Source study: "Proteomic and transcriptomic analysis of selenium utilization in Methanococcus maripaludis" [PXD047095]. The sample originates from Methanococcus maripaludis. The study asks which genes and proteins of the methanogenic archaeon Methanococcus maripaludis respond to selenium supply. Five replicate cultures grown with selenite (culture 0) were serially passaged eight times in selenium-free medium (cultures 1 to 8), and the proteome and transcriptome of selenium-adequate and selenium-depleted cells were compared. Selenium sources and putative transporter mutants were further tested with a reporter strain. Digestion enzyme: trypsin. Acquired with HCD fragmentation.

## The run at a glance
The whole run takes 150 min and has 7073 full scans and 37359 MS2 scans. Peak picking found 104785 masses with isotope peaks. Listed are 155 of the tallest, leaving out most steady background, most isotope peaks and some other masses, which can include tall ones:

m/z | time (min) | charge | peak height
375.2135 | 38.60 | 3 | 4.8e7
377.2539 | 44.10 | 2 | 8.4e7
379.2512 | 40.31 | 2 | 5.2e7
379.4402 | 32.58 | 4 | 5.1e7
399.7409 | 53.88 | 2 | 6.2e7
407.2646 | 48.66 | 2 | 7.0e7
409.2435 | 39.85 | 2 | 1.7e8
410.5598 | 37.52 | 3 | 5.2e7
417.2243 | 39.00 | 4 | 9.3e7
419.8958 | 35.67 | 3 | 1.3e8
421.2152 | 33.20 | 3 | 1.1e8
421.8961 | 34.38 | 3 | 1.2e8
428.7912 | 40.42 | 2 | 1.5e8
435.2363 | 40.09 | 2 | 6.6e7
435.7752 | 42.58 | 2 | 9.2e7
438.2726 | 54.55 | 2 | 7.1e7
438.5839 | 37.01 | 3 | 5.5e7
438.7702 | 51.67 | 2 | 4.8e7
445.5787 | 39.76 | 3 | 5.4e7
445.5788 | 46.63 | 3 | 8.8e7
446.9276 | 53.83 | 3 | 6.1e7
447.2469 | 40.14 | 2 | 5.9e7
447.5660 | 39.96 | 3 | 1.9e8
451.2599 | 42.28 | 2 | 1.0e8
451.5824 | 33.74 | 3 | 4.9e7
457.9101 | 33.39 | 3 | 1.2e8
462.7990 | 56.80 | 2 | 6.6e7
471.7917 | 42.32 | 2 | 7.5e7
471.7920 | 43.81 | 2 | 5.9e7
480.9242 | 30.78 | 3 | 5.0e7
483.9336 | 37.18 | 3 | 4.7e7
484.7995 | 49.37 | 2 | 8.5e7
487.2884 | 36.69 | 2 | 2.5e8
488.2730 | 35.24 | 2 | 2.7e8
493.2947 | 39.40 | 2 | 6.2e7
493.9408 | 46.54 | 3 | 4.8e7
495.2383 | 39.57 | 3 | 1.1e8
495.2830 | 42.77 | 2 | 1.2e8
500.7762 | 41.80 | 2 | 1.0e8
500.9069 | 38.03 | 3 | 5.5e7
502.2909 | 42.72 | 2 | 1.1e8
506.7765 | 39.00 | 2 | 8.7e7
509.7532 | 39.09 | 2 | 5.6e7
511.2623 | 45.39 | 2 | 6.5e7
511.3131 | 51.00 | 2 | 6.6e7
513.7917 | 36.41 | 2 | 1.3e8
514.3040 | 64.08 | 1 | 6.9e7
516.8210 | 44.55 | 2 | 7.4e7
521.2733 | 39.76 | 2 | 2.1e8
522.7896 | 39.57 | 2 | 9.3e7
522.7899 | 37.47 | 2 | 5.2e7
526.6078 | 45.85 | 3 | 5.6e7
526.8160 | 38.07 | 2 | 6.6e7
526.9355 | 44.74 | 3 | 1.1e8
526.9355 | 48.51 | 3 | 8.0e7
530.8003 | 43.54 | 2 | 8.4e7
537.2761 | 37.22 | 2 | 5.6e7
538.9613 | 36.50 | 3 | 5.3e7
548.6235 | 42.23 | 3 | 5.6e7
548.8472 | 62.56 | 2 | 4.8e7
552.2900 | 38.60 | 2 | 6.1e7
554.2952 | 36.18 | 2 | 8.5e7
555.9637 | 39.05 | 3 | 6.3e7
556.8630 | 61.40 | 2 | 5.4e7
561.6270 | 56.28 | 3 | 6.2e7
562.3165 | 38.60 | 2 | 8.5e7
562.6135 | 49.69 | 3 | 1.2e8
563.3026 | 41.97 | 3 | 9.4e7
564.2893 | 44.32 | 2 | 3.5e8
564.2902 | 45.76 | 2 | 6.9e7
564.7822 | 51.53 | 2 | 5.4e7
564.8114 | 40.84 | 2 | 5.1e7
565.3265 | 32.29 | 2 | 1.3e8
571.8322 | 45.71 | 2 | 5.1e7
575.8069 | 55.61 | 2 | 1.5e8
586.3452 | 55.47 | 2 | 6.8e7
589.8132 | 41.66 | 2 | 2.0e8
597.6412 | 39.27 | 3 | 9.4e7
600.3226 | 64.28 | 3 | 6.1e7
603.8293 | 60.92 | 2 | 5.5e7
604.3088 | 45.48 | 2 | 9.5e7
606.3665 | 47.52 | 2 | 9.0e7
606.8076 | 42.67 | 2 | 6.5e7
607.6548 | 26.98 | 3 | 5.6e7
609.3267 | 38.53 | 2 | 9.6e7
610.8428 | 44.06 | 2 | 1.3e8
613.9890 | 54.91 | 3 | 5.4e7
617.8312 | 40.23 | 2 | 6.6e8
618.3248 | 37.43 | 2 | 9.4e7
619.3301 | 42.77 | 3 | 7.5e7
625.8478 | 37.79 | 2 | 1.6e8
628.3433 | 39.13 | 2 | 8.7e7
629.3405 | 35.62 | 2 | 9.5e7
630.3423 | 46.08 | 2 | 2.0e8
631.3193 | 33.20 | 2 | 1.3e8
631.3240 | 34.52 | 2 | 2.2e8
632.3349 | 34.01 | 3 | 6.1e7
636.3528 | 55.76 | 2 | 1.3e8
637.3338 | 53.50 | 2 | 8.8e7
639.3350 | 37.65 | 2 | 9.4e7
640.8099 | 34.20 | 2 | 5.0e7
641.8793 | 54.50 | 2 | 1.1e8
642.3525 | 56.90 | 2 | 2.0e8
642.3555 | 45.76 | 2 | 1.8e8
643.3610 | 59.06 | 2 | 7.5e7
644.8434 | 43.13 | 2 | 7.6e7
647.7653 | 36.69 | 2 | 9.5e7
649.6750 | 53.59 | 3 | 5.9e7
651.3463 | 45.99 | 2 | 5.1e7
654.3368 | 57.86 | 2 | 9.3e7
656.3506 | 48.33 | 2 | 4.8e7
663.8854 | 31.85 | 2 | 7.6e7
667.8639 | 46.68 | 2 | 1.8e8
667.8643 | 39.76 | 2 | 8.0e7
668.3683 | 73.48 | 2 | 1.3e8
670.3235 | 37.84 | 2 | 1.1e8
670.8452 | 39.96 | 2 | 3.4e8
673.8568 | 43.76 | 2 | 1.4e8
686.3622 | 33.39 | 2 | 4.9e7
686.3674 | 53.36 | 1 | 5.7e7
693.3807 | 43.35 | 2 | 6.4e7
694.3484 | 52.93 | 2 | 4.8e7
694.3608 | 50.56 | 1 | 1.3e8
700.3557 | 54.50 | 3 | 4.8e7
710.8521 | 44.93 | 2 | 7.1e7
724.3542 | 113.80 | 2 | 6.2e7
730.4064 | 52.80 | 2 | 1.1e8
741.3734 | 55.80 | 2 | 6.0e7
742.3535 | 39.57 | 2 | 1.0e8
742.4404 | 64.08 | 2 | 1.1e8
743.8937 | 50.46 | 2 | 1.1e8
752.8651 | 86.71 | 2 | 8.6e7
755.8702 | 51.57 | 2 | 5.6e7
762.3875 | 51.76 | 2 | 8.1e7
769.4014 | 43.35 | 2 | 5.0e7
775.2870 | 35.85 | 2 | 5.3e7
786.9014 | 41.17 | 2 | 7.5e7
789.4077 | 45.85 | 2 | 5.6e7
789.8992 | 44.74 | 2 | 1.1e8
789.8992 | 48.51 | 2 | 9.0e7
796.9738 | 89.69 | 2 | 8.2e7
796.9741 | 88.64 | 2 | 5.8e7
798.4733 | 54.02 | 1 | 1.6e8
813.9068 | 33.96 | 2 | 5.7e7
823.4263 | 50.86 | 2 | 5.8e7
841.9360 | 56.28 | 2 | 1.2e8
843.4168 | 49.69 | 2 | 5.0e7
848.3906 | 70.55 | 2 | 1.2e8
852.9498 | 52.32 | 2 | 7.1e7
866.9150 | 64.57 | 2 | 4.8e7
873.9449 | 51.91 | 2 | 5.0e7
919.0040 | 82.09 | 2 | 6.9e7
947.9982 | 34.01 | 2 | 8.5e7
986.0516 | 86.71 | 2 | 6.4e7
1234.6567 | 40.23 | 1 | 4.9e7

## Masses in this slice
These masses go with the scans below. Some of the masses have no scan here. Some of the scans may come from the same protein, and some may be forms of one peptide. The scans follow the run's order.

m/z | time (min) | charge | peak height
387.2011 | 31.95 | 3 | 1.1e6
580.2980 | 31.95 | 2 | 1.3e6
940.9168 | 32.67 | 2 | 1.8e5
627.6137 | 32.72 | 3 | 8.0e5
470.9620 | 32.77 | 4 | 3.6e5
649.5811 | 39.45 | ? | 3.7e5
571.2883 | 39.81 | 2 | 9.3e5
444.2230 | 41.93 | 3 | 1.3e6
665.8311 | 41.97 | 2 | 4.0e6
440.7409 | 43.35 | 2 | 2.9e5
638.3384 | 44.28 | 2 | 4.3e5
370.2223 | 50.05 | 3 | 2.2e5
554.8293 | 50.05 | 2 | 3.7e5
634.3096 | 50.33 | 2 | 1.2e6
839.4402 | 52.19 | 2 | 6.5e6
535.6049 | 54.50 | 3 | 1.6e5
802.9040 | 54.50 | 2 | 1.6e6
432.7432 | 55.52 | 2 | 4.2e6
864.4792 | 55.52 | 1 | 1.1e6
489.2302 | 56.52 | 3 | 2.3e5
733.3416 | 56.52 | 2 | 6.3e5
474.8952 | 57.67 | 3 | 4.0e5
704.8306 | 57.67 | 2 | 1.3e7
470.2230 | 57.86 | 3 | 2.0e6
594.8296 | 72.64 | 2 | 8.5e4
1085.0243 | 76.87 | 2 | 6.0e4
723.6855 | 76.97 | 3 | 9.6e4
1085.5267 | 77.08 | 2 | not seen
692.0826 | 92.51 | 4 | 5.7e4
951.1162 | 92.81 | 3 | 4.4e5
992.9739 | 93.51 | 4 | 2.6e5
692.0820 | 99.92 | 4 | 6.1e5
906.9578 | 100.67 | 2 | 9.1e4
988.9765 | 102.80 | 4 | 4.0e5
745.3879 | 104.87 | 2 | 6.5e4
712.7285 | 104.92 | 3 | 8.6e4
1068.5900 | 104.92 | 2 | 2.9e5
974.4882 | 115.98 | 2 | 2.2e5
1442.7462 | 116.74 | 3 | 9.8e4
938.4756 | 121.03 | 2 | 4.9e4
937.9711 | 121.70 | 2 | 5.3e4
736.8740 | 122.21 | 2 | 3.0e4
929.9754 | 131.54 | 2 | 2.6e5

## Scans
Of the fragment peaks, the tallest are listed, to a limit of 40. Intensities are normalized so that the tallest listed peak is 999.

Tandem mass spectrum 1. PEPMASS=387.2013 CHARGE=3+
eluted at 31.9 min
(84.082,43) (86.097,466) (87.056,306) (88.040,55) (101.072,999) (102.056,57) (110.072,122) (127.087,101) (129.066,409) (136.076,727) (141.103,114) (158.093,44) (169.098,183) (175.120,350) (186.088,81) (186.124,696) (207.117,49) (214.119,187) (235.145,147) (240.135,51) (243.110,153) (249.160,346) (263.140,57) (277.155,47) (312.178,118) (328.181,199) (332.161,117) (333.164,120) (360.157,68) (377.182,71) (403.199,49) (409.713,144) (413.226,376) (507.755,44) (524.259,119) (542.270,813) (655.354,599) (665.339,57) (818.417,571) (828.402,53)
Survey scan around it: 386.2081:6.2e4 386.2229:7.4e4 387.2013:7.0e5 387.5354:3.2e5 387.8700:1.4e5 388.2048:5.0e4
Fragment ions: 86.097 (immonium L/I) | 87.056 (immonium N) | 101.072 (a2) | 102.056 (immonium E) | 110.072 (immonium H) | 129.066 (b2) | 136.076 (immonium Y) | 158.093 (y1-NH3) | 175.120 (y1) | 186.088 (int AN) | 186.124 (int NV-CO) | 207.117 (y3 2+) | 214.119 (int NV) | 235.145 (int VY-CO) | 243.110 (b3) | 249.160 (int YI-CO) | 263.140 (int VY) | 277.155 (int YI) | 312.178 (y2) | 328.181 (y5 2+) | 377.182 (int NVY) | 409.713 (y6 2+) | 413.226 (y3) | 507.755 (y8-NH3 2+) | 524.259 (y4-H2O) | 542.270 (y4) | 655.354 (y5) | 818.417 (y6)
Candidates, best first:
  GANVYIETHR, probability 99%
Protein: B12-binding domain/radical SAM domain protein (HNP85_001062, A0A8T4CKY1)

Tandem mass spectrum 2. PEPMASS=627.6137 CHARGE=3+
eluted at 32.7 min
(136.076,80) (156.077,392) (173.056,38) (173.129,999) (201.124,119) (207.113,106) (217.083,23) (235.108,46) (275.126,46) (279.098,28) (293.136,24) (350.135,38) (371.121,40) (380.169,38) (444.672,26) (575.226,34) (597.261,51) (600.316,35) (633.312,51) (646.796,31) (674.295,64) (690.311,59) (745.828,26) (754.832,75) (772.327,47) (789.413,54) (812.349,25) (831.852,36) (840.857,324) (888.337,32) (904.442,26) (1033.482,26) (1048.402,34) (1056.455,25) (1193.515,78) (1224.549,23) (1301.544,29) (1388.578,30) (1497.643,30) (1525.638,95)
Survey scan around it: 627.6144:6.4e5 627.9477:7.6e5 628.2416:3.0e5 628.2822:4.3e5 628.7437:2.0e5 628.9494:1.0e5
Fragment ions: 156.077 (y1) | 173.056 (int GD) | 173.129 (a2) | 201.124 (b2) | 217.083 (int ES) | 275.126 (y2-H2O) | 293.136 (y2) | 380.169 (y3) | 597.261 (y10 2+) | 633.312 (y6) | 646.796 (y11 2+) | 690.311 (y12 2+) | 745.828 (y13-H2O 2+) | 754.832 (y13 2+) | 789.413 (y7) | 812.349 (y14 2+) | 831.852 (y15-H2O 2+) | 840.857 (y15 2+) | 904.442 (y8) | 1033.482 (y9) | 1193.515 (y10)
Candidates, best first:
  SIGDESVC(+57.02)EDRPGVSHH, probability 99%
Protein: FeMo cofactor biosynthesis protein NifB (nifB, A0A2L1C8R9)

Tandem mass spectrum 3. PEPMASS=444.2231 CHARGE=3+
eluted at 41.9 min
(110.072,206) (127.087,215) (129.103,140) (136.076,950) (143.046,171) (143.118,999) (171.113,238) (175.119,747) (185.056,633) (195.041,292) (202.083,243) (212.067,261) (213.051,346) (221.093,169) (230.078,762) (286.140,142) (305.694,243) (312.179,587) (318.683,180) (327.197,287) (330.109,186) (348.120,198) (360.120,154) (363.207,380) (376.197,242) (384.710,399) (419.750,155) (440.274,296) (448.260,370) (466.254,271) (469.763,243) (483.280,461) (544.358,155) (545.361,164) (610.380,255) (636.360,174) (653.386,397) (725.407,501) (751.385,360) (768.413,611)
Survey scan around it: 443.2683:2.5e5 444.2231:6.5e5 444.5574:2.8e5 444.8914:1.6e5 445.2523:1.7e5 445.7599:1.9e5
Fragment ions: 110.072 (immonium H) | 136.076 (immonium Y) | 143.118 (int GI-CO) | 171.113 (int GI) | 175.119 (y1) | 202.083 (a2) | 212.067 (b2-H2O) | 213.051 (b2-NH3) | 221.093 (int YG) | 230.078 (b2) | 286.140 (int GID) | 312.179 (y2) | 318.683 (y5-NH3 2+) | 327.197 (y5 2+) | 376.197 (y6-NH3 2+) | 384.710 (y6 2+) | 466.254 (y3-NH3) | 469.763 (y8 2+) | 483.280 (y3) | 636.360 (y5-NH3) | 653.386 (y5) | 751.385 (y6-NH3) | 768.413 (y6)
Candidates, best first:
  DNYGIDGIK(+43.01)HR, probability 85%
Protein: Probable GTP-binding protein EngB (engB, Q6LXQ9)

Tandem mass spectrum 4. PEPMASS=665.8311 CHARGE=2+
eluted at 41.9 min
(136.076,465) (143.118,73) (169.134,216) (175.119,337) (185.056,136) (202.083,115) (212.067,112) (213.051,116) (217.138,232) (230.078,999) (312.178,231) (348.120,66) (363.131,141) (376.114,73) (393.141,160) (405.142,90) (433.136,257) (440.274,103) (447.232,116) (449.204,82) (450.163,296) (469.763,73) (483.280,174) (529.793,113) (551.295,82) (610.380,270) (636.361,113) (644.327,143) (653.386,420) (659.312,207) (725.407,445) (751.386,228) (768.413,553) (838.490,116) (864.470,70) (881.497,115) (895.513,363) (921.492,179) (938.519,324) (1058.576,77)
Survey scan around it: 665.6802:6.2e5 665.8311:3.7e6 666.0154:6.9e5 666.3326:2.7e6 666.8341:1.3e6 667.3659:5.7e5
The same neutral mass as scan 3, in a different charge state and at about the same time. Shared peaks include scan 3's b2, y1, y2, y3, y5, y6 and y8 2+.
Fragment ions: 136.076 (immonium Y) | 175.119 (y1) | 202.083 (a2) | 212.067 (b2-H2O) | 213.051 (b2-NH3) | 230.078 (b2) | 312.178 (y2) | 376.114 (b3-NH3) | 393.141 (b3) | 433.136 (b4-NH3) | 449.204 (int YGID) | 450.163 (b4) | 469.763 (y8 2+) | 483.280 (y3) | 551.295 (y9 2+) | 636.361 (y5-NH3) | 653.386 (y5) | 751.386 (y6-NH3) | 768.413 (y6) | 864.470 (y7-NH3) | 881.497 (y7) | 921.492 (y8-NH3) | 938.519 (y8)
Candidates, best first:
  DNYGIDGIK(+43.01)HR, probability 90%
Protein: Probable GTP-binding protein EngB (engB, Q6LXQ9)

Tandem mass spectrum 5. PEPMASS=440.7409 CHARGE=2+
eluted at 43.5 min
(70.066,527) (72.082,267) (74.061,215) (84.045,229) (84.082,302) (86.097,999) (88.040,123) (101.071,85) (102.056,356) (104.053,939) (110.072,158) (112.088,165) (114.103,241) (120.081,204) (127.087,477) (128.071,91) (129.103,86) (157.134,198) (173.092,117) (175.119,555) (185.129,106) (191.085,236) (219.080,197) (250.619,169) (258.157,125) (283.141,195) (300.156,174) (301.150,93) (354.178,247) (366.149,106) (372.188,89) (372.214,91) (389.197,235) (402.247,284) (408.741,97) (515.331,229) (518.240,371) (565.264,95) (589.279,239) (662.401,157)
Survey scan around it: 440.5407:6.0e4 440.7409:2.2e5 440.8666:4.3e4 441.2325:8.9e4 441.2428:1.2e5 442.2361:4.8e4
Fragment ions: 72.082 (immonium V) | 86.097 (immonium L/I) | 104.053 (immonium M) | 112.088 (immonium R-NH3) | 120.081 (immonium F) | 175.119 (y1) | 191.085 (a2) | 219.080 (b2) | 366.149 (b3) | 402.247 (y4) | 408.741 (precursor-CH4SO 2+) | 515.331 (y5) | 518.240 (b5-H2O) | 662.401 (y6)
Candidates, best first:
  M(+15.99)AFLGVAR, probability 98%
Protein: Nucleolar GTP-binding protein (HNP90_000797, A0A7J9PGL2)

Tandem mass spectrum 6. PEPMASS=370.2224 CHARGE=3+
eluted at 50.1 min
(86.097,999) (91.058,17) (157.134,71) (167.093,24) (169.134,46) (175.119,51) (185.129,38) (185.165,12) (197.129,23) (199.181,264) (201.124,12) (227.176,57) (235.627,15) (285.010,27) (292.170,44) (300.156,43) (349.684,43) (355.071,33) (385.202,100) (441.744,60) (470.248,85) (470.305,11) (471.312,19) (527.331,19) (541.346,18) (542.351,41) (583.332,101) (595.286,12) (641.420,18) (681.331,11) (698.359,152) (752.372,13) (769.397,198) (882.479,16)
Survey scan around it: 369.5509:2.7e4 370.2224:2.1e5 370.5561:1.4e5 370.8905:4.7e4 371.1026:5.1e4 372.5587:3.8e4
Fragment ions: 86.097 (immonium L/I) | 175.119 (y1) | 199.181 (a2) | 201.124 (int IS) | 227.176 (b2) | 441.744 (y7 2+) | 470.305 (b4) | 527.331 (b5) | 882.479 (y7)
Candidates, best first:
  IISRGHNRR, probability 85%
Protein: Cytosine deaminase (HNP91_000863, A0A7J9PBC2)

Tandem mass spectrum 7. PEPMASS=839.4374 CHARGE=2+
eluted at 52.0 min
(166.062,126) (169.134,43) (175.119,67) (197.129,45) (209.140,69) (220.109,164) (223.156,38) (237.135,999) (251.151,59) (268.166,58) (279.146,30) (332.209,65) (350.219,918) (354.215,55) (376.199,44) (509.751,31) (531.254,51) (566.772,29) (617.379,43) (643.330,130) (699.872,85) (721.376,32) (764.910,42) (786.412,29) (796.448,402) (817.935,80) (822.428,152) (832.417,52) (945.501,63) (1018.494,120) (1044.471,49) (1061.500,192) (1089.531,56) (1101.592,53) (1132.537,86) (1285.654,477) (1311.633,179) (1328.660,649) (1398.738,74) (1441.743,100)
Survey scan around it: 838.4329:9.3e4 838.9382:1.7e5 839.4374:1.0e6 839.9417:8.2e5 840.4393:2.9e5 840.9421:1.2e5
Fragment ions: 169.134 (int PV-CO) | 175.119 (y1) | 197.129 (int PV) | 209.140 (a2) | 223.156 (int HL-CO) | 237.135 (b2) | 251.151 (int HL) | 268.166 (int PVA) | 332.209 (b3-H2O) | 350.219 (b3) | 531.254 (y8 2+) | 566.772 (y9 2+) | 617.379 (b6) | 721.376 (y12 2+) | 1044.471 (y8-NH3) | 1061.500 (y8) | 1132.537 (y9) | 1311.633 (y11-NH3) | 1328.660 (y11) | 1441.743 (y12)
Candidates, best first:
  VHLPVAPK(+43.01)C(+57.02)NIAC(+57.02)R, probability 35%
Protein: FeMo cofactor biosynthesis protein NifB (nifB, A0A2L1C8R9), if the peptide is right

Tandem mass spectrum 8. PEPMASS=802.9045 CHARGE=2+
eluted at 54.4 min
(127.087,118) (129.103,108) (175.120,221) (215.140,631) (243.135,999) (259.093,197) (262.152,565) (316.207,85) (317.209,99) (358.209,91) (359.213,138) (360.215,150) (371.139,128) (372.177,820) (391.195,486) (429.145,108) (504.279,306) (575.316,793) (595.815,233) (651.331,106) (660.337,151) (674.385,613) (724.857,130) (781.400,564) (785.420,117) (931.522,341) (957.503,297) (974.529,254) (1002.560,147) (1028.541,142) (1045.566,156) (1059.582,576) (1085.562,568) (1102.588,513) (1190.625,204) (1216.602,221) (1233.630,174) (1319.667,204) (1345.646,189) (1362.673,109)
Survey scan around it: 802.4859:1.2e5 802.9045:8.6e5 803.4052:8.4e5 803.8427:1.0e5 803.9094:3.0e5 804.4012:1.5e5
Fragment ions: 175.120 (y1) | 215.140 (a2) | 243.135 (b2) | 259.093 (int EE) | 262.152 (y2) | 372.177 (b3) | 391.195 (y3) | 504.279 (y4) | 575.316 (y5) | 674.385 (y6) | 785.420 (y7-H2O) | 957.503 (y8-NH3) | 974.529 (y8) | 1028.541 (y9-NH3) | 1045.566 (y9) | 1085.562 (y10-NH3) | 1102.588 (y10) | 1216.602 (y11-NH3) | 1233.630 (y11) | 1345.646 (y12-NH3) | 1362.673 (y12)
Candidates, best first:
  IEEMGAK(+43.01)EVAIESR, probability 90%
Protein: Elp3/MiaA/NifB-like radical SAM core domain-containing protein (HNP91_000714, A0A7J9PVG9)

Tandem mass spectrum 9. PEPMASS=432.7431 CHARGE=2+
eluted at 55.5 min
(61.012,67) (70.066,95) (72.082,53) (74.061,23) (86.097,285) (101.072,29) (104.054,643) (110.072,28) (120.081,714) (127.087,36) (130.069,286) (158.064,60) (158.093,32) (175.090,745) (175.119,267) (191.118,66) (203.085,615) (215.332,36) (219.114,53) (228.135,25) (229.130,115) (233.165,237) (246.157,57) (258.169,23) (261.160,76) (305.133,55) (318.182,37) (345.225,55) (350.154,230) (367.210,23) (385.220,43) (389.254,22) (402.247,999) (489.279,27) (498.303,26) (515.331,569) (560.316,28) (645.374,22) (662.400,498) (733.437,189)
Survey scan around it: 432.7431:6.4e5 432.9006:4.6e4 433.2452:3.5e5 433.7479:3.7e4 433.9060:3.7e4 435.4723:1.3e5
Relative to scan 5, the neutral mass is about 16.00 Da lighter. Shared peaks include scan 5's y1, y4, y5 and y6. Moved by the same mass: scan 5's b2 to 203.085, b3 to 350.154.
Fragment ions: 72.082 (immonium V) | 86.097 (immonium L/I) | 104.054 (immonium M) | 120.081 (immonium F) | 158.093 (y1-NH3) | 175.090 (a2) | 175.119 (y1) | 191.118 (int AF-CO) | 203.085 (b2) | 219.114 (int AF) | 228.135 (int GVA) | 229.130 (y2-NH3) | 233.165 (int FL-CO) | 246.157 (y2) | 258.169 (y5 2+) | 261.160 (int FL) | 318.182 (int FLG) | 345.225 (y3) | 350.154 (b3) | 385.220 (y4-NH3) | 402.247 (y4) | 498.303 (y5-NH3) | 515.331 (y5) | 645.374 (y6-NH3) | 662.400 (y6) | 733.437 (y7)
Candidates, best first:
  MAFLGVAR, probability 99%
Protein: Nucleolar GTP-binding protein (HNP90_000797, A0A7J9PGL2)

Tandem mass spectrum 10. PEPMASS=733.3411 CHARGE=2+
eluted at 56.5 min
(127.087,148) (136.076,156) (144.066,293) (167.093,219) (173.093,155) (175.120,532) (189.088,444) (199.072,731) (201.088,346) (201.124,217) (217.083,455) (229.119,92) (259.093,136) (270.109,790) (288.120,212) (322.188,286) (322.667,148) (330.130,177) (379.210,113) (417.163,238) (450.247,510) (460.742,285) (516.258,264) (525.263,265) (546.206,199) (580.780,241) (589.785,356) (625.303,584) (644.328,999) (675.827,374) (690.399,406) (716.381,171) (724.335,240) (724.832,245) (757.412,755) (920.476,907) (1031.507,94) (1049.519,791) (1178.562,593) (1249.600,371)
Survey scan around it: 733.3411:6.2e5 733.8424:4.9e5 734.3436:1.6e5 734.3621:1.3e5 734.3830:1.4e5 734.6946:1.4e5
Fragment ions: 136.076 (immonium Y) | 173.093 (int TA) | 175.120 (y1) | 189.088 (a2) | 199.072 (b2-H2O) | 201.088 (int AE) | 217.083 (b2) | 259.093 (int EE) | 270.109 (b3-H2O) | 288.120 (b3) | 322.188 (y2) | 330.130 (int AEE) | 379.210 (y5 2+) | 417.163 (b4) | 450.247 (y3) | 460.742 (y6 2+) | 516.258 (y7-H2O 2+) | 525.263 (y7 2+) | 546.206 (b5) | 580.780 (y8-H2O 2+) | 589.785 (y8 2+) | 625.303 (y9 2+) | 644.328 (y4) | 675.827 (y10 2+) | 724.335 (precursor-H2O 2+) | 724.832 (precursor-NH3 2+) | 757.412 (y5) | 920.476 (y6) | 1031.507 (y7-H2O) | 1049.519 (y7) | 1178.562 (y8) | 1249.600 (y9)
Candidates, best first:
  DTAEEYLH(+57.02)QFR, probability 90%
Protein: FeMo cofactor biosynthesis protein NifB (nifB, A0A2L1C8R9)

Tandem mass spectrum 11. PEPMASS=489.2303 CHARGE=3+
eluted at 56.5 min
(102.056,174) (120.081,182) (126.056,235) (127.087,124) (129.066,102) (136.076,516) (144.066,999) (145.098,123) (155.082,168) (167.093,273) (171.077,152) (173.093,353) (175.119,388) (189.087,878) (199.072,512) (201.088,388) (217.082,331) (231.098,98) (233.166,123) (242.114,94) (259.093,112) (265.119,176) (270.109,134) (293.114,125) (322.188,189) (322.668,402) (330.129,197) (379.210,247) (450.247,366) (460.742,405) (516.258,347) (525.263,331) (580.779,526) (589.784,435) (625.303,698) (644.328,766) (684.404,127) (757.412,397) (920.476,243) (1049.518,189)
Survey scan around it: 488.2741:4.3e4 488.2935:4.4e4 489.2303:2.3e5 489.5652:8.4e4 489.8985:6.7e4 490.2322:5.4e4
The same neutral mass as scan 10, in a different charge state and at about the same time. The peaks in common include scan 10's y5, y5 2+, y6, y6 2+, y7, y7 2+, y8 2+ and y9 2+.
Fragment ions: 102.056 (immonium E) | 120.081 (immonium F) | 136.076 (immonium Y) | 145.098 (int TA-CO) | 155.082 (int TA-H2O) | 173.093 (int TA) | 175.119 (y1) | 189.087 (a2) | 199.072 (b2-H2O) | 201.088 (int AE) | 217.082 (b2) | 231.098 (int EE-CO) | 259.093 (int EE) | 265.119 (int EY-CO) | 270.109 (b3-H2O) | 293.114 (int EY) | 322.188 (y2) | 322.668 (y4 2+) | 330.129 (int AEE) | 379.210 (y5 2+) | 450.247 (y3) | 460.742 (y6 2+) | 516.258 (y7-H2O 2+) | 525.263 (y7 2+) | 580.779 (y8-H2O 2+) | 589.784 (y8 2+) | 625.303 (y9 2+) | 644.328 (y4) | 757.412 (y5) | 920.476 (y6) | 1049.518 (y7)
Candidates, best first:
  DTAEEYLH(+57.02)QFR, probability 90%
Protein: FeMo cofactor biosynthesis protein NifB (nifB, A0A2L1C8R9)

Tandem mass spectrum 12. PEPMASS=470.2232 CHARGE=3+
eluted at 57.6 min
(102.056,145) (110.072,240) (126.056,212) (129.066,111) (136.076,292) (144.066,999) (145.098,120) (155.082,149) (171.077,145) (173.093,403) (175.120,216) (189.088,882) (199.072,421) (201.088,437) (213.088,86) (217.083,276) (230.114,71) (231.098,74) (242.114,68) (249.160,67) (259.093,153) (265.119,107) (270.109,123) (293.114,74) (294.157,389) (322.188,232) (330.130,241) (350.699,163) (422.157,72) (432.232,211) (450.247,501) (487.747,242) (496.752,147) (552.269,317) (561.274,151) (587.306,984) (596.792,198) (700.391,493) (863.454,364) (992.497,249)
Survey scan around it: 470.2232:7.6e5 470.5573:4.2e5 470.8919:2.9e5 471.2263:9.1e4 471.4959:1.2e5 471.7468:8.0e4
Against scan 10, the neutral mass is about 57.02 Da lighter. Recurring here: scan 10's b2, y1, y2 and y3. Moved by the same mass, divided by the ion's charge: that scan's y4 to 587.306, y5 to 700.391, y5 2+ to 350.699, y6 to 863.454, y6 2+ to 432.232.
Fragment ions: 102.056 (immonium E) | 110.072 (immonium H) | 136.076 (immonium Y) | 145.098 (int TA-CO) | 155.082 (int TA-H2O) | 173.093 (int TA) | 175.120 (y1) | 189.088 (a2) | 199.072 (b2-H2O) | 201.088 (int AE) | 217.083 (b2) | 231.098 (int EE-CO) | 259.093 (int EE) | 265.119 (int EY-CO) | 270.109 (b3-H2O) | 293.114 (int EY) | 294.157 (y4 2+) | 322.188 (y2) | 330.130 (int AEE) | 350.699 (y5 2+) | 422.157 (int EEY) | 432.232 (y6 2+) | 450.247 (y3) | 487.747 (y7-H2O 2+) | 496.752 (y7 2+) | 552.269 (y8-H2O 2+) | 561.274 (y8 2+) | 587.306 (y4) | 596.792 (y9 2+) | 700.391 (y5) | 863.454 (y6) | 992.497 (y7)
Candidates, best first:
  DTAEEYLHQFR, probability 99%
Protein: FeMo cofactor biosynthesis protein NifB (nifB, A0A2L1C8R9)

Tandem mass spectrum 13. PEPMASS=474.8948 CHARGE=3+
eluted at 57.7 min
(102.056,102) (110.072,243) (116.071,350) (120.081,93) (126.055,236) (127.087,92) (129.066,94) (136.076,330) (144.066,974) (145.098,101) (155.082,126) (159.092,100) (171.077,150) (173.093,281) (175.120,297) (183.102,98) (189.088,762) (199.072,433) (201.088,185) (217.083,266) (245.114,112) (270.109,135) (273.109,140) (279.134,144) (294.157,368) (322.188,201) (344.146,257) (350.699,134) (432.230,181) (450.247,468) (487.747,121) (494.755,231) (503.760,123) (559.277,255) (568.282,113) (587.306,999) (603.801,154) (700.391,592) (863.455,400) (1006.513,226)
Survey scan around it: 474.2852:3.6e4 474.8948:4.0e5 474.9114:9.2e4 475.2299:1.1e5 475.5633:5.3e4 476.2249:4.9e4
Fragment ions: no ion series assigned
Candidates, best first: unassigned

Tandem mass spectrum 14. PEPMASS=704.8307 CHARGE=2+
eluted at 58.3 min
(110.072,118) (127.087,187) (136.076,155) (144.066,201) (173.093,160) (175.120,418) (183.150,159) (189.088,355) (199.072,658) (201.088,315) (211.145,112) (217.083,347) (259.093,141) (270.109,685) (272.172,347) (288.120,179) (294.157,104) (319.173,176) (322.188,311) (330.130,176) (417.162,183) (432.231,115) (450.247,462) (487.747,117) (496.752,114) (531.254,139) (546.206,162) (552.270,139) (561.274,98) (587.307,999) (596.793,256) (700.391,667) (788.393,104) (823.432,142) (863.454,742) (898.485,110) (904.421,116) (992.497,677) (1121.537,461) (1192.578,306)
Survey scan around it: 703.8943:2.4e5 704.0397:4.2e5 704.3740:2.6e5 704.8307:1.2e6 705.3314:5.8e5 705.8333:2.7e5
Same neutral mass as scan 12, at another charge. The peaks in common include that scan's y4, y5, y6, y6 2+, y7, y7 2+, y8 2+ and y9 2+.
Fragment ions: 110.072 (immonium H) | 136.076 (immonium Y) | 173.093 (int TA) | 175.120 (y1) | 189.088 (a2) | 199.072 (b2-H2O) | 201.088 (int AE) | 217.083 (b2) | 259.093 (int EE) | 270.109 (b3-H2O) | 288.120 (b3) | 322.188 (y2) | 330.130 (int AEE) | 417.162 (b4) | 432.231 (y6 2+) | 450.247 (y3) | 487.747 (y7-H2O 2+) | 496.752 (y7 2+) | 546.206 (b5) | 552.270 (y8-H2O 2+) | 561.274 (y8 2+) | 587.307 (y4) | 596.793 (y9 2+) | 700.391 (y5) | 863.454 (y6) | 992.497 (y7) | 1121.537 (y8) | 1192.578 (y9)
Candidates, best first:
  DTAEEYLHQFR, probability 99%
Protein: FeMo cofactor biosynthesis protein NifB (nifB, A0A2L1C8R9)

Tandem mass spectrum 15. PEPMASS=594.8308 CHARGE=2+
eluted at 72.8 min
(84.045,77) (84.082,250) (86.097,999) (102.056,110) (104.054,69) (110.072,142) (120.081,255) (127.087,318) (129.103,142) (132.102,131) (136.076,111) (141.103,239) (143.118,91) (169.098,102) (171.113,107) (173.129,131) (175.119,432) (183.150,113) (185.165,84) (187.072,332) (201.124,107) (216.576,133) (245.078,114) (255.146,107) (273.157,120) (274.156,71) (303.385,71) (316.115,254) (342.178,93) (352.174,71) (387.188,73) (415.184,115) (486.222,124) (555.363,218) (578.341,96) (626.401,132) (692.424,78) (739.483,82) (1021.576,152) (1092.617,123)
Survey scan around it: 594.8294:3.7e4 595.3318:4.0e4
Fragment ions: no ion series assigned
Candidates, best first: unidentified

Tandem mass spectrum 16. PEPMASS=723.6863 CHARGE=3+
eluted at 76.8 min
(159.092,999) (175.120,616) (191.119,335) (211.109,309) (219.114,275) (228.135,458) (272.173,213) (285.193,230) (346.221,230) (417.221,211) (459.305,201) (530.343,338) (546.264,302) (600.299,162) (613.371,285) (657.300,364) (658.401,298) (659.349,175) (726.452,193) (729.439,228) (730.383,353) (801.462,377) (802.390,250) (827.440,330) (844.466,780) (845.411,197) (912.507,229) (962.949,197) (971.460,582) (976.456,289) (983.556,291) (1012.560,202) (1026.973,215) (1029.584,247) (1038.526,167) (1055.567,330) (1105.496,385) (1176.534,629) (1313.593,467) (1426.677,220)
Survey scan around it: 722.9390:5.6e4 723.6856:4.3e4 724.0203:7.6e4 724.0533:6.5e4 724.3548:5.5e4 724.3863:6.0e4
Fragment ions: 175.120 (y1) | 211.109 (b2-NH3) | 228.135 (b2) | 417.221 (y4) | 546.264 (y5) | 657.300 (y12 2+) | 659.349 (y6) | 730.383 (y7) | 845.411 (y8) | 962.949 (y18-NH3 2+) | 971.460 (y18 2+) | 976.456 (y9) | 1026.973 (y19-NH3 2+) | 1105.496 (y10) | 1176.534 (y11) | 1313.593 (y12) | 1426.677 (y13)
Candidates, best first:
  VQNNSSILHAEMDALENAGR, probability 99%
Protein: Cytosine deaminase (HNP91_000863, A0A7J9PBC2)

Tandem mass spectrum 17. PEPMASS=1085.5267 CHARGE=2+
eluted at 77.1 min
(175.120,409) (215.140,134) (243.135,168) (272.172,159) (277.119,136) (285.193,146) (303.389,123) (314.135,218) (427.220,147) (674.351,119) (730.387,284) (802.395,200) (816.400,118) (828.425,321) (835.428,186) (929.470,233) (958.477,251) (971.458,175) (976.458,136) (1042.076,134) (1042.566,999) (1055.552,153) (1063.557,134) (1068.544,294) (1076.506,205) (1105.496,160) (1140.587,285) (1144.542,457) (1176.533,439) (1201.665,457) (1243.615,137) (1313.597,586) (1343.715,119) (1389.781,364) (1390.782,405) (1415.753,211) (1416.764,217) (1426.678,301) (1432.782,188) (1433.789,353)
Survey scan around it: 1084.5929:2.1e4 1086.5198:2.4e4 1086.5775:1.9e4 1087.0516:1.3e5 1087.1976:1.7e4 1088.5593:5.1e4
Fragment ions: 175.120 (y1) | 730.387 (y7) | 971.458 (y18 2+) | 976.458 (y9) | 1076.506 (precursor-NH3 2+) | 1105.496 (y10) | 1176.533 (y11) | 1313.597 (y12) | 1426.678 (y13)
Candidates, best first:
  VQNNSSILHAEMDALENAGR at M+1, probability 90%
Protein: Cytosine deaminase (HNP91_000863, A0A7J9PBC2)

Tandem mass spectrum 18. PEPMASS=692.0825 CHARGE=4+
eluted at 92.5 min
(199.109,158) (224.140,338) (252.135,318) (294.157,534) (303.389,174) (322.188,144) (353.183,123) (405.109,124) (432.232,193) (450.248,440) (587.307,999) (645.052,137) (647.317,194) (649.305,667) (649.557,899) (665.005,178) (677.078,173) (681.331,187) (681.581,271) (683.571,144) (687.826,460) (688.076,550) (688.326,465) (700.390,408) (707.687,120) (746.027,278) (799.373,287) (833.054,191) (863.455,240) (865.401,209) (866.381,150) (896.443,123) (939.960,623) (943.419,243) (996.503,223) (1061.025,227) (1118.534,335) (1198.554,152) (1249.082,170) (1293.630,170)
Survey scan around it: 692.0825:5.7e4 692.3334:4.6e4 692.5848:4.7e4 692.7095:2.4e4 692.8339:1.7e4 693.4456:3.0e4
Compared with scan 12, the neutral mass is about 1356.65 Da heavier. Recurring here: that scan's y2, y3, y4, y4 2+, y5, y6 and y6 2+.
Fragment ions: 199.109 (int PT) | 252.135 (b2-NH3) | 294.157 (y4 2+) | 322.188 (y2) | 353.183 (b3-NH3) | 405.109 (int C(+57.02)DE) | 432.232 (y6 2+) | 450.248 (y3) | 587.307 (y4) | 647.317 (y10 2+) | 649.305 (y21 4+) | 649.557 (y21 4+ 13C) | 687.826 (precursor-NH3 4+) | 688.076 (precursor-NH3 4+ 13C) | 688.326 (precursor-NH3 4+ 13C2) | 700.390 (y5) | 707.687 (y17 3+) | 746.027 (y18 3+) | 799.373 (y19 3+) | 833.054 (y20 3+) | 863.455 (y6) | 865.401 (y21 3+) | 896.443 (y14 2+) | 939.960 (y15 2+) | 943.419 (b16-NH3 2+) | 996.503 (y16 2+) | 1061.025 (y17 2+) | 1118.534 (y18 2+) | 1198.554 (y19 2+) | 1249.082 (y20 2+) | 1293.630 (y10)
Candidates, best first:
  K(+43.01)PTC(+57.02)DEISNIRDTAEEYLHQFR, probability 85%
  (+43.01)-KPTC(+57.02)DEISNIRDTAEEYLHQFR, probability 5%
The fragments leave the site open.
Protein: FeMo cofactor biosynthesis protein NifB (nifB, A0A2L1C8R9)

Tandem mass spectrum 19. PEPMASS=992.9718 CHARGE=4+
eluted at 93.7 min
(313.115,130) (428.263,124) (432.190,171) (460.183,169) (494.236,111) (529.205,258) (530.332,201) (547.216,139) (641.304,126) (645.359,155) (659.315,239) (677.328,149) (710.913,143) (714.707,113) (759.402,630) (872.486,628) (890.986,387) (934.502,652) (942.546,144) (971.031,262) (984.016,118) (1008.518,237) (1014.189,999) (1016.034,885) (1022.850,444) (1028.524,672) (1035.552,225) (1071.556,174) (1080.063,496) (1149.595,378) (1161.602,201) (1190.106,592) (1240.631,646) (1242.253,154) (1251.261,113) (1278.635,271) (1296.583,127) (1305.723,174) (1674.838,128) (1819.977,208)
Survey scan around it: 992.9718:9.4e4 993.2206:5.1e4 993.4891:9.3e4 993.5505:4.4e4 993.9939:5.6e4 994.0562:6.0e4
Fragment ions: no ion series assigned
Candidates, best first: not identified

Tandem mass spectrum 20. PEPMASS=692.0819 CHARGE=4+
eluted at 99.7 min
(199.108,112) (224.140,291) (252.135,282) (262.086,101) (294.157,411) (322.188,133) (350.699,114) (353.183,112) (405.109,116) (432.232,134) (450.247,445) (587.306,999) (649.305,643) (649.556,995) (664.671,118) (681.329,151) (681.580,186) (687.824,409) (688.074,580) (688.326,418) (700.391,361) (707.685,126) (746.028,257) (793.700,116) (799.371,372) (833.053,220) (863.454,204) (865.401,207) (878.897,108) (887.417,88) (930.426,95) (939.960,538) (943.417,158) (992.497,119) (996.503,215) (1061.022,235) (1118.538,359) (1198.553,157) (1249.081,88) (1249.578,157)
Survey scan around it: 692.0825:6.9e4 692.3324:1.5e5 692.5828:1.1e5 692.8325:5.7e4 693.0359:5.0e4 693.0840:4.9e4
The same precursor as scan 18, but 7 min later. Shared peaks include that scan's y18 2+, y18 3+, y19 2+, y19 3+, y20 2+, y20 3+, y21 3+ and y21 4+.
Fragment ions: 199.108 (int PT) | 252.135 (b2-NH3) | 262.086 (int TC(+57.02)) | 294.157 (y4 2+) | 322.188 (y2) | 350.699 (y5 2+) | 353.183 (b3-NH3) | 405.109 (int C(+57.02)DE) | 432.232 (y6 2+) | 450.247 (y3) | 587.306 (y4) | 649.305 (y21 4+) | 649.556 (y21 4+ 13C) | 664.671 (y16 3+) | 687.824 (precursor-NH3 4+) | 688.074 (precursor-NH3 4+ 13C) | 688.326 (precursor-NH3 4+ 13C2) | 700.391 (y5) | 707.685 (y17 3+) | 746.028 (y18 3+) | 799.371 (y19 3+) | 833.053 (y20 3+) | 863.454 (y6) | 865.401 (y21 3+) | 878.897 (b15-NH3 2+) | 887.417 (b15 2+) | 939.960 (y15 2+) | 943.417 (b16-NH3 2+) | 992.497 (y7) | 996.503 (y16 2+) | 1061.022 (y17 2+) | 1118.538 (y18 2+) | 1198.553 (y19 2+) | 1249.081 (y20 2+) | 1249.578 (y20 2+ 13C)
Candidates, best first:
  K(+43.01)PTC(+57.02)DEISNIRDTAEEYLHQFR, probability 75%
  (+43.01)-KPTC(+57.02)DEISNIRDTAEEYLHQFR, probability 15%
The fragments leave the site open.
Protein: FeMo cofactor biosynthesis protein NifB (nifB, A0A2L1C8R9)

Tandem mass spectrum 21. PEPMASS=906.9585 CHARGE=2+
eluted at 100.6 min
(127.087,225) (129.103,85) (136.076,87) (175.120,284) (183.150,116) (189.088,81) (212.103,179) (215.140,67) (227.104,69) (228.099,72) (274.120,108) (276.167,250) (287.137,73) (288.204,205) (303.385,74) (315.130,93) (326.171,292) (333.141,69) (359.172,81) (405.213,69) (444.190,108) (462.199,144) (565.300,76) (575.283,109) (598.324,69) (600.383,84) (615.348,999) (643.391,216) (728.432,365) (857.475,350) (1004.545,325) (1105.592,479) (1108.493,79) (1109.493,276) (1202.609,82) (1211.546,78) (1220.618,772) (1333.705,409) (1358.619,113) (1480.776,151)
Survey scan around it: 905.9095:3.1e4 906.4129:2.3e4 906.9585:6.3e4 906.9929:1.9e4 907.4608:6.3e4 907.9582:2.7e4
Fragment ions: 175.120 (y1) | 189.088 (b2) | 228.099 (b3-H2O) | 276.167 (y2) | 315.130 (b4-H2O) | 333.141 (b4) | 405.213 (y3) | 462.199 (b5-H2O) | 575.283 (b6-H2O) | 598.324 (y5-NH3) | 615.348 (y5) | 728.432 (y6) | 857.475 (y7) | 1004.545 (y8) | 1105.592 (y9) | 1202.609 (y10-H2O) | 1220.618 (y10) | 1333.705 (y11) | 1480.776 (y12)
Candidates, best first:
  TSGSFLDTFEIPIETR, probability 50%
  TSGSFLDTFEIPLETR, probability 50%
Leucine and isoleucine cannot be told apart here.
Protein: Elp3/MiaA/NifB-like radical SAM core domain-containing protein (HNP91_000714, A0A7J9PVG9)

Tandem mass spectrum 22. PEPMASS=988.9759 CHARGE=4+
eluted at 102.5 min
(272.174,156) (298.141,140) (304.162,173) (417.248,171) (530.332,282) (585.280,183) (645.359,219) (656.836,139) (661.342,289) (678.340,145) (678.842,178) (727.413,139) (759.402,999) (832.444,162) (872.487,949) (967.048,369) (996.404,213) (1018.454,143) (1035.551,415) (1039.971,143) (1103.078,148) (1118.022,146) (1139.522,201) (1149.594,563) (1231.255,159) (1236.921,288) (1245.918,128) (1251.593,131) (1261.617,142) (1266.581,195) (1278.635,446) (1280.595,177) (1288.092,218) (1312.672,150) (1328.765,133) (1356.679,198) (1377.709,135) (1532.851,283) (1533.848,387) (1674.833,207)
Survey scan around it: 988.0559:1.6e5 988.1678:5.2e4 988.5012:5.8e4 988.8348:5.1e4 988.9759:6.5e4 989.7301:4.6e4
Fragment ions: no ion series assigned
Candidates, best first: no confident match

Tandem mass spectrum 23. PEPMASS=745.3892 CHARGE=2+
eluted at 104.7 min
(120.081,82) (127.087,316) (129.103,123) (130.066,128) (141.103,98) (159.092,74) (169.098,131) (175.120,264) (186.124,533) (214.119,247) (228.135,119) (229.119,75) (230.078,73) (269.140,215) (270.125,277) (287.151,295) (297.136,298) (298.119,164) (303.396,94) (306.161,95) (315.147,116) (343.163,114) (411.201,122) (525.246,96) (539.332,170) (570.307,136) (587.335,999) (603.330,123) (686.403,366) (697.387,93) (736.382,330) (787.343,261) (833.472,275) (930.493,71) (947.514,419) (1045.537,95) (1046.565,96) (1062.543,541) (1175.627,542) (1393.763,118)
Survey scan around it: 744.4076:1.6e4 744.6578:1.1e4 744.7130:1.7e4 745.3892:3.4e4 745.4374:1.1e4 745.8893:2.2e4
Fragment ions: 120.081 (immonium F) | 141.103 (int PA-CO) | 159.092 (immonium W) | 169.098 (int PA) | 175.120 (y1) | 229.119 (int LD) | 230.078 (int DN) | 287.151 (a2) | 297.136 (b2-H2O) | 298.119 (b2-NH3) | 306.161 (y2) | 315.147 (b2) | 343.163 (int LDN) | 411.201 (b3-NH3) | 525.246 (b4-H2O) | 570.307 (y5-NH3) | 587.335 (y5) | 686.403 (y6) | 736.382 (precursor-H2O 2+) | 787.343 (b6-NH3) | 833.472 (y7) | 930.493 (y8-NH3) | 947.514 (y8) | 1062.543 (y9) | 1175.627 (y10)
Candidates, best first:
  QWLDNFVPAIMR, probability 99%
Protein: Probable GTP-binding protein EngB (engB, Q6LXQ9)

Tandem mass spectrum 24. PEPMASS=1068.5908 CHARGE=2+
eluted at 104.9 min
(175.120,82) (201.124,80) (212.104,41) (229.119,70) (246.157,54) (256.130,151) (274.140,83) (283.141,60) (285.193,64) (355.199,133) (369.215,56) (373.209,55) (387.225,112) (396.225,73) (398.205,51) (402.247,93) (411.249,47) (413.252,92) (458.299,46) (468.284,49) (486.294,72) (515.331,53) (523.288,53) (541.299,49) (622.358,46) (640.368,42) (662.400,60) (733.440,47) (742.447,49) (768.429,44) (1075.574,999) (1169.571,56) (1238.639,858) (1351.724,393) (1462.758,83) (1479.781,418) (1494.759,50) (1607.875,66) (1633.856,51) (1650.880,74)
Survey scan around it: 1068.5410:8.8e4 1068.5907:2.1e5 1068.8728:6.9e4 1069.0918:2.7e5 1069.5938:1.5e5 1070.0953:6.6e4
Compared with scan 9, the neutral mass is about 1271.70 Da heavier. Shared peaks include that scan's y1, y2, y4, y5, y6 and y7.
Fragment ions: 175.120 (y1) | 212.104 (int PN) | 246.157 (y2) | 256.130 (b3-H2O) | 274.140 (b3) | 285.193 (int LK(+43.01)) | 355.199 (b4-H2O) | 373.209 (b4) | 387.225 (int SSVL) | 402.247 (y4) | 413.252 (int LK(+43.01)Q) | 458.299 (a5) | 468.284 (b5-H2O) | 486.294 (b5) | 515.331 (y5) | 640.368 (b6-NH3) | 662.400 (y6) | 733.440 (y7) | 768.429 (b7-NH3) | 1075.574 (y10) | 1238.639 (y11) | 1351.724 (y12) | 1462.758 (y13-NH3) | 1479.781 (y13) | 1633.856 (y14-NH3) | 1650.880 (y14)
Candidates, best first:
  VSSVLK(+43.01)QIYPNMAFLGVAR, probability 90%
Protein: Nucleolar GTP-binding protein (HNP90_000797, A0A7J9PGL2)

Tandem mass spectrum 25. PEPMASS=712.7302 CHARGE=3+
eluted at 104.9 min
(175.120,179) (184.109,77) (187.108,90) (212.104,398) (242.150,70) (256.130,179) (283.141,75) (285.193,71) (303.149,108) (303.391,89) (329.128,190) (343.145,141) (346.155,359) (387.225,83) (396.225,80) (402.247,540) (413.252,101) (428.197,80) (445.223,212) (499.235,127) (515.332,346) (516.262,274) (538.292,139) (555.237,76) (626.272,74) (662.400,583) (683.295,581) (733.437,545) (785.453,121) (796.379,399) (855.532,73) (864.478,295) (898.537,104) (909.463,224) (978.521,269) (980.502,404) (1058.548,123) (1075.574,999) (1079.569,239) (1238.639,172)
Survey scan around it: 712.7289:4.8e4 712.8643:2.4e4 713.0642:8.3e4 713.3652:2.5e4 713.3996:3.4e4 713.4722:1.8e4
The same neutral mass as scan 24, in a different charge state and at about the same time. Shared peaks include that scan's y1, y4, y5, y6, y7, y10 and y11.
Fragment ions: 175.120 (y1) | 184.109 (int PN-CO) | 187.108 (b2) | 212.104 (int PN) | 242.150 (int QI) | 256.130 (b3-H2O) | 285.193 (int LK(+43.01)) | 343.145 (int PNM) | 387.225 (int SSVL) | 402.247 (y4) | 413.252 (int LK(+43.01)Q) | 515.332 (y5) | 538.292 (y10 2+) | 662.400 (y6) | 733.437 (y7) | 785.453 (b7) | 864.478 (y8) | 898.537 (b8) | 978.521 (y9) | 1058.548 (y10-NH3) | 1075.574 (y10) | 1238.639 (y11)
Candidates, best first:
  VSSVLK(+43.01)QIYPNMAFLGVAR, probability 90%
Protein: Nucleolar GTP-binding protein (HNP90_000797, A0A7J9PGL2)

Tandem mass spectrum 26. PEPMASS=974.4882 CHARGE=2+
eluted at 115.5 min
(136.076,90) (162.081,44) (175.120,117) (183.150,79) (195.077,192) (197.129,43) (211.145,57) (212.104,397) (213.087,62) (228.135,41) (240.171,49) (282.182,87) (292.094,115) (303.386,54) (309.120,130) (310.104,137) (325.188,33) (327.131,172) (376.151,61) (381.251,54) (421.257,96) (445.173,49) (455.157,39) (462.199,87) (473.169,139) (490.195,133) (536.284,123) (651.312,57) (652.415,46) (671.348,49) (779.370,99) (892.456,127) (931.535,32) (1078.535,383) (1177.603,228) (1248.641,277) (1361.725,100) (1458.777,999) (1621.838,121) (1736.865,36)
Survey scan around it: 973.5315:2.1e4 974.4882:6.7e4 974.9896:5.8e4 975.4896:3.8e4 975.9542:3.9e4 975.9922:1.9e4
Fragment ions: 136.076 (immonium Y) | 175.120 (y1) | 183.150 (int PI-CO) | 195.077 (b2-NH3) | 211.145 (int PI) | 212.104 (b2) | 213.087 (int PD) | 282.182 (int PIA) | 309.120 (b3-H2O) | 310.104 (b3-NH3) | 327.131 (b3) | 376.151 (int PDY) | 381.251 (int PIAV) | 421.257 (y3) | 462.199 (a4) | 473.169 (b4-NH3) | 490.195 (b4) | 536.284 (y4) | 651.312 (y5) | 779.370 (y6) | 892.456 (y7) | 1078.535 (y8) | 1177.603 (y9) | 1248.641 (y10) | 1361.725 (y11) | 1458.777 (y12) | 1621.838 (y13) | 1736.865 (y14)
Candidates, best first:
  NPDYPIAVWIQDDVFR, probability 99%
Protein: Elp3/MiaA/NifB-like radical SAM core domain-containing protein (HNP91_000714, A0A7J9PVG9)

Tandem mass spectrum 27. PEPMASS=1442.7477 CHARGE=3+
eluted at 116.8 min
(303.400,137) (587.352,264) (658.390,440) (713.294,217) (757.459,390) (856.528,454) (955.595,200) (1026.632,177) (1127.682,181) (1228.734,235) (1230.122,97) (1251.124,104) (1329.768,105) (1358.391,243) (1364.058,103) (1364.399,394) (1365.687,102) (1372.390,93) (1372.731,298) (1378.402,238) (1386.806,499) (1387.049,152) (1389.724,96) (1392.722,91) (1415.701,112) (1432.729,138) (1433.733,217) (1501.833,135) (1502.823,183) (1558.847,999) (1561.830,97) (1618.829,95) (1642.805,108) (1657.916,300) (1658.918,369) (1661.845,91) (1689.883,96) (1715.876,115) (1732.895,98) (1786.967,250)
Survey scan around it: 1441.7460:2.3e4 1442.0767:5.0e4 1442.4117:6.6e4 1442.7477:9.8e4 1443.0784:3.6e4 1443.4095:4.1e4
Fragment ions: no ion series assigned
Candidates, best first: not identified

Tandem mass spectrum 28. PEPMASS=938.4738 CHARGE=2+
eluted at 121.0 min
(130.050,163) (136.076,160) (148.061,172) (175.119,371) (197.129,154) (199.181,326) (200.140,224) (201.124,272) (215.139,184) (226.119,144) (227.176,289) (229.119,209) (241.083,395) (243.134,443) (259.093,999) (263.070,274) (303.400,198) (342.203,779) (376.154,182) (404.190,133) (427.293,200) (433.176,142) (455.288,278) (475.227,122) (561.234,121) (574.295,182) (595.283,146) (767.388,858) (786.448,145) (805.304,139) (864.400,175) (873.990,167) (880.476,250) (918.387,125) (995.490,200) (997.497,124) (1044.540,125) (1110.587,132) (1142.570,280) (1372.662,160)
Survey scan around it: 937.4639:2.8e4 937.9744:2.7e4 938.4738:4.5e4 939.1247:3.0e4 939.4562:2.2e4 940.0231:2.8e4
Fragment ions: 130.050 (y1-H2O) | 148.061 (y1) | 199.181 (a2) | 227.176 (b2) | 259.093 (y2-H2O) | 342.203 (b3) | 376.154 (int LM(+15.99)D) | 427.293 (a4) | 433.176 (int GLM(+15.99)D) | 455.288 (b4) | 1372.662 (b12)
Candidates, best first:
  LLDILDEQGLM(+15.99)DLLEE at M+1, probability 90%
Protein: Nucleolar GTP-binding protein (HNP90_000797, A0A7J9PGL2)

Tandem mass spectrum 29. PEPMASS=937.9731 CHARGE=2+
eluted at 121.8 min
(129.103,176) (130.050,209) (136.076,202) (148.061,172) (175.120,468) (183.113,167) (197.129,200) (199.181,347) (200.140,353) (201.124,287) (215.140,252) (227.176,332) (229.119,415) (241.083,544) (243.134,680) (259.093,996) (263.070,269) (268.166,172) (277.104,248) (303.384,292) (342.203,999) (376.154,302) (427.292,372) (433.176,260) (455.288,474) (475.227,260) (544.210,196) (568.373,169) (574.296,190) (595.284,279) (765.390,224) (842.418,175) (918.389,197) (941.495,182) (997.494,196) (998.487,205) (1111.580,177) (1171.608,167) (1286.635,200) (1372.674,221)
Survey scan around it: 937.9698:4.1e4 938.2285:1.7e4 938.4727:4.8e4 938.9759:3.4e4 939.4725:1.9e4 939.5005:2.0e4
Fragment ions: 130.050 (y1-H2O) | 148.061 (y1) | 199.181 (a2) | 227.176 (b2) | 259.093 (y2-H2O) | 277.104 (y2) | 342.203 (b3) | 376.154 (int LM(+15.99)D) | 427.292 (a4) | 433.176 (int GLM(+15.99)D) | 455.288 (b4) | 568.373 (b5) | 1372.674 (b12)
Candidates, best first:
  LLDILDEQGLM(+15.99)DLLEE, probability 90%
Protein: Nucleolar GTP-binding protein (HNP90_000797, A0A7J9PGL2)

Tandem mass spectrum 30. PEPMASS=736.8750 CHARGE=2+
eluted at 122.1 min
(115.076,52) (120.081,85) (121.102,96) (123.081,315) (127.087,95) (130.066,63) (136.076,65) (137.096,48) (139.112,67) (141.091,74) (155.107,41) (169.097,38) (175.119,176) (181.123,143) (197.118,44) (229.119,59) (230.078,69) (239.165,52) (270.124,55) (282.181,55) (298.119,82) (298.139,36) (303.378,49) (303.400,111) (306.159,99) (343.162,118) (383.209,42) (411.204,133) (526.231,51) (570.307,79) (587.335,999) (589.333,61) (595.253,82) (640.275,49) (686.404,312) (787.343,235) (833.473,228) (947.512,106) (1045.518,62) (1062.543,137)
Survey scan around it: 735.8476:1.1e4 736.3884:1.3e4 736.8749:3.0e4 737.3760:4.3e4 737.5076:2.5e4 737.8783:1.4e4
Against scan 23, this peptide measures about 17.03 Da lighter. The peaks in common include scan 23's y1, y2, y5, y6, y7, y8 and y9. Moved by the same mass: scan 23's b2 to 298.119.
Fragment ions: 120.081 (immonium F) | 169.097 (int PA) | 175.119 (y1) | 229.119 (int LD) | 230.078 (int DN) | 270.124 (a2) | 282.181 (int PAI) | 298.119 (b2) | 306.159 (y2) | 343.162 (int LDN) | 383.209 (a3) | 411.204 (b3) | 526.231 (b4) | 570.307 (y5-NH3) | 587.335 (y5) | 640.275 (b5) | 686.404 (y6) | 787.343 (b6) | 833.473 (y7) | 947.512 (y8) | 1045.518 (y9-NH3) | 1062.543 (y9)
Candidates, best first:
  (-17.03)-QWLDNFVPAIMR, probability 99%
Protein: Probable GTP-binding protein EngB (engB, Q6LXQ9)

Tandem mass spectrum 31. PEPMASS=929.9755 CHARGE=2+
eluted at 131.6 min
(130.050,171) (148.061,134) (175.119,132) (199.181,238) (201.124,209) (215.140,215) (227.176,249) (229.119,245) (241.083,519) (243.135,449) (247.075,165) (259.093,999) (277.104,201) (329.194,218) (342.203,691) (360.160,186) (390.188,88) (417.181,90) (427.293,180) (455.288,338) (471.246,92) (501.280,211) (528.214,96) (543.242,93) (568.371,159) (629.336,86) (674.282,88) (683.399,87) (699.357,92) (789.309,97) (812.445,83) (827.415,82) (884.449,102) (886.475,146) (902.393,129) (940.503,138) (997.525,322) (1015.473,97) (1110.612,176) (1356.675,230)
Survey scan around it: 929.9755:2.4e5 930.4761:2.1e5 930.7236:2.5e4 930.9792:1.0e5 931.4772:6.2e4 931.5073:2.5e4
Compared with scan 29, this peptide measures about 16.00 Da lighter. Recurring here: that scan's b2, b3, b4, b5, y1 and y2. Moved by the same mass: that scan's b12 to 1356.675.
Fragment ions: 130.050 (y1-H2O) | 148.061 (y1) | 199.181 (a2) | 201.124 (int LD-CO) | 215.140 (int LE-CO) | 227.176 (b2) | 229.119 (int LD) | 243.135 (int LE) | 247.075 (int MD) | 259.093 (y2-H2O) | 277.104 (y2) | 342.203 (b3) | 360.160 (int LMD) | 390.188 (y3) | 417.181 (int GLMD) | 427.293 (a4) | 455.288 (b4) | 471.246 (int ILDE) | 568.371 (b5) | 683.399 (b6) | 812.445 (b7) | 940.503 (b8) | 997.525 (b9) | 1110.612 (b10) | 1356.675 (b12)
Candidates, best first:
  LLDILDEQGLMDLLEE, probability 99%
Protein: Nucleolar GTP-binding protein (HNP90_000797, A0A7J9PGL2)

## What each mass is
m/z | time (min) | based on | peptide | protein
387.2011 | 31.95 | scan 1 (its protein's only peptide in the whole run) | GANVYIETHR | B12-binding domain/radical SAM domain protein (A0A8T4CKY1) (rests on one peptide)
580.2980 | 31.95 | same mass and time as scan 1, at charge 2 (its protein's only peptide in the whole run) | GANVYIETHR | B12-binding domain/radical SAM domain protein (A0A8T4CKY1) (rests on one peptide)
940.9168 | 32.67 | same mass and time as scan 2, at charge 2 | SIGDESVC(+57.02)EDRPGVSHH | nifB
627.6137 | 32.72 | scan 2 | SIGDESVC(+57.02)EDRPGVSHH | nifB
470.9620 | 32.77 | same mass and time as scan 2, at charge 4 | SIGDESVC(+57.02)EDRPGVSHH | nifB
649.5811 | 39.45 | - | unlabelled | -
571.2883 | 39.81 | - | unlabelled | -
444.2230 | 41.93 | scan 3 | DNYGIDGIK(+43.01)HR | engB
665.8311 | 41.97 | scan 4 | DNYGIDGIK(+43.01)HR | engB
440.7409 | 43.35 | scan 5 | M(+15.99)AFLGVAR | Nucleolar GTP-binding protein (A0A7J9PGL2)
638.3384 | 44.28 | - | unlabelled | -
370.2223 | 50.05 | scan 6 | IISRGHNRR | Cytosine deaminase (A0A7J9PBC2)
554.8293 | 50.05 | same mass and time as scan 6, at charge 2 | IISRGHNRR | Cytosine deaminase (A0A7J9PBC2)
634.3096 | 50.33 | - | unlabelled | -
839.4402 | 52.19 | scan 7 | VHLPVAPK(+43.01)C(+57.02)NIAC(+57.02)R (only a guess) | nifB, if the peptide is right
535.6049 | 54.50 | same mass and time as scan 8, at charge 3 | IEEMGAK(+43.01)EVAIESR | Elp3/MiaA/NifB-like radical SAM core domain-containing protein (A0A7J9PVG9)
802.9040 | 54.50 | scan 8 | IEEMGAK(+43.01)EVAIESR | Elp3/MiaA/NifB-like radical SAM core domain-containing protein (A0A7J9PVG9)
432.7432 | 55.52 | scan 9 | MAFLGVAR | Nucleolar GTP-binding protein (A0A7J9PGL2)
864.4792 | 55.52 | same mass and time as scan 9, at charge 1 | MAFLGVAR | Nucleolar GTP-binding protein (A0A7J9PGL2)
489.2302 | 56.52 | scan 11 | DTAEEYLH(+57.02)QFR | nifB
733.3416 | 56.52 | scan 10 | DTAEEYLH(+57.02)QFR | nifB
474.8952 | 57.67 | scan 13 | unlabelled | -
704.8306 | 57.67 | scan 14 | DTAEEYLHQFR | nifB
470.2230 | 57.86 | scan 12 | DTAEEYLHQFR | nifB
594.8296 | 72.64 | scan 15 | unlabelled | -
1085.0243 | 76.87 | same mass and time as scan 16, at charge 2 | VQNNSSILHAEMDALENAGR | Cytosine deaminase (A0A7J9PBC2)
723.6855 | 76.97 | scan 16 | VQNNSSILHAEMDALENAGR | Cytosine deaminase (A0A7J9PBC2)
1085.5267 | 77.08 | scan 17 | VQNNSSILHAEMDALENAGR at M+1 | Cytosine deaminase (A0A7J9PBC2)
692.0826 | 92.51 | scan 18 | K(+43.01)PTC(+57.02)DEISNIRDTAEEYLHQFR (site uncertain) | nifB
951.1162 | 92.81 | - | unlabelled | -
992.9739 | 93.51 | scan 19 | unlabelled | -
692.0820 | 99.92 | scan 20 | K(+43.01)PTC(+57.02)DEISNIRDTAEEYLHQFR (site uncertain) | nifB
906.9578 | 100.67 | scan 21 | TSGSFLDTFEIPIETR (I or L uncertain) | Elp3/MiaA/NifB-like radical SAM core domain-containing protein (A0A7J9PVG9)
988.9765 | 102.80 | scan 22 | unlabelled | -
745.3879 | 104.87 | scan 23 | QWLDNFVPAIMR | engB
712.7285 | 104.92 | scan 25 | VSSVLK(+43.01)QIYPNMAFLGVAR | Nucleolar GTP-binding protein (A0A7J9PGL2)
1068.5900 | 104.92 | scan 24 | VSSVLK(+43.01)QIYPNMAFLGVAR | Nucleolar GTP-binding protein (A0A7J9PGL2)
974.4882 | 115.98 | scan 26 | NPDYPIAVWIQDDVFR | Elp3/MiaA/NifB-like radical SAM core domain-containing protein (A0A7J9PVG9)
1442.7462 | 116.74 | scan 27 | unlabelled | -
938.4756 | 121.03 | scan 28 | LLDILDEQGLM(+15.99)DLLEE at M+1 | Nucleolar GTP-binding protein (A0A7J9PGL2)
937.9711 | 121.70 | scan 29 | LLDILDEQGLM(+15.99)DLLEE | Nucleolar GTP-binding protein (A0A7J9PGL2)
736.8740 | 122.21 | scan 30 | (-17.03)-QWLDNFVPAIMR | engB
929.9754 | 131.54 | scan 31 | LLDILDEQGLMDLLEE | Nucleolar GTP-binding protein (A0A7J9PGL2)

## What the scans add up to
- Scans 2, 10, 11, 12, 14, 18 and 20: 3 peptides of FeMo cofactor biosynthesis protein NifB (nifB, A0A2L1C8R9). These scans cover residues 57-73 and 249-270 of its 306 residues. Scan 7 may belong here too.
- Scans 3, 4, 23 and 30: 2 peptides of Probable GTP-binding protein EngB (engB, Q6LXQ9). These scans cover residues 195-217 of its 230 residues.
- Scans 5, 9, 24, 25, 28, 29 and 31: 3 peptides of Nucleolar GTP-binding protein (HNP90_000797, A0A7J9PGL2). These scans cover residues 143-161 and 330-345 of its 346 residues.
- Scans 6, 16 and 17: 2 peptides of Cytosine deaminase (HNP91_000863, A0A7J9PBC2). These scans cover residues 33-61 of its 145 residues.
- Scans 8, 21 and 26: 3 peptides of Elp3/MiaA/NifB-like radical SAM core domain-containing protein (HNP91_000714, A0A7J9PVG9). These scans cover residues 22-37, 107-122 and 129-142 of its 355 residues.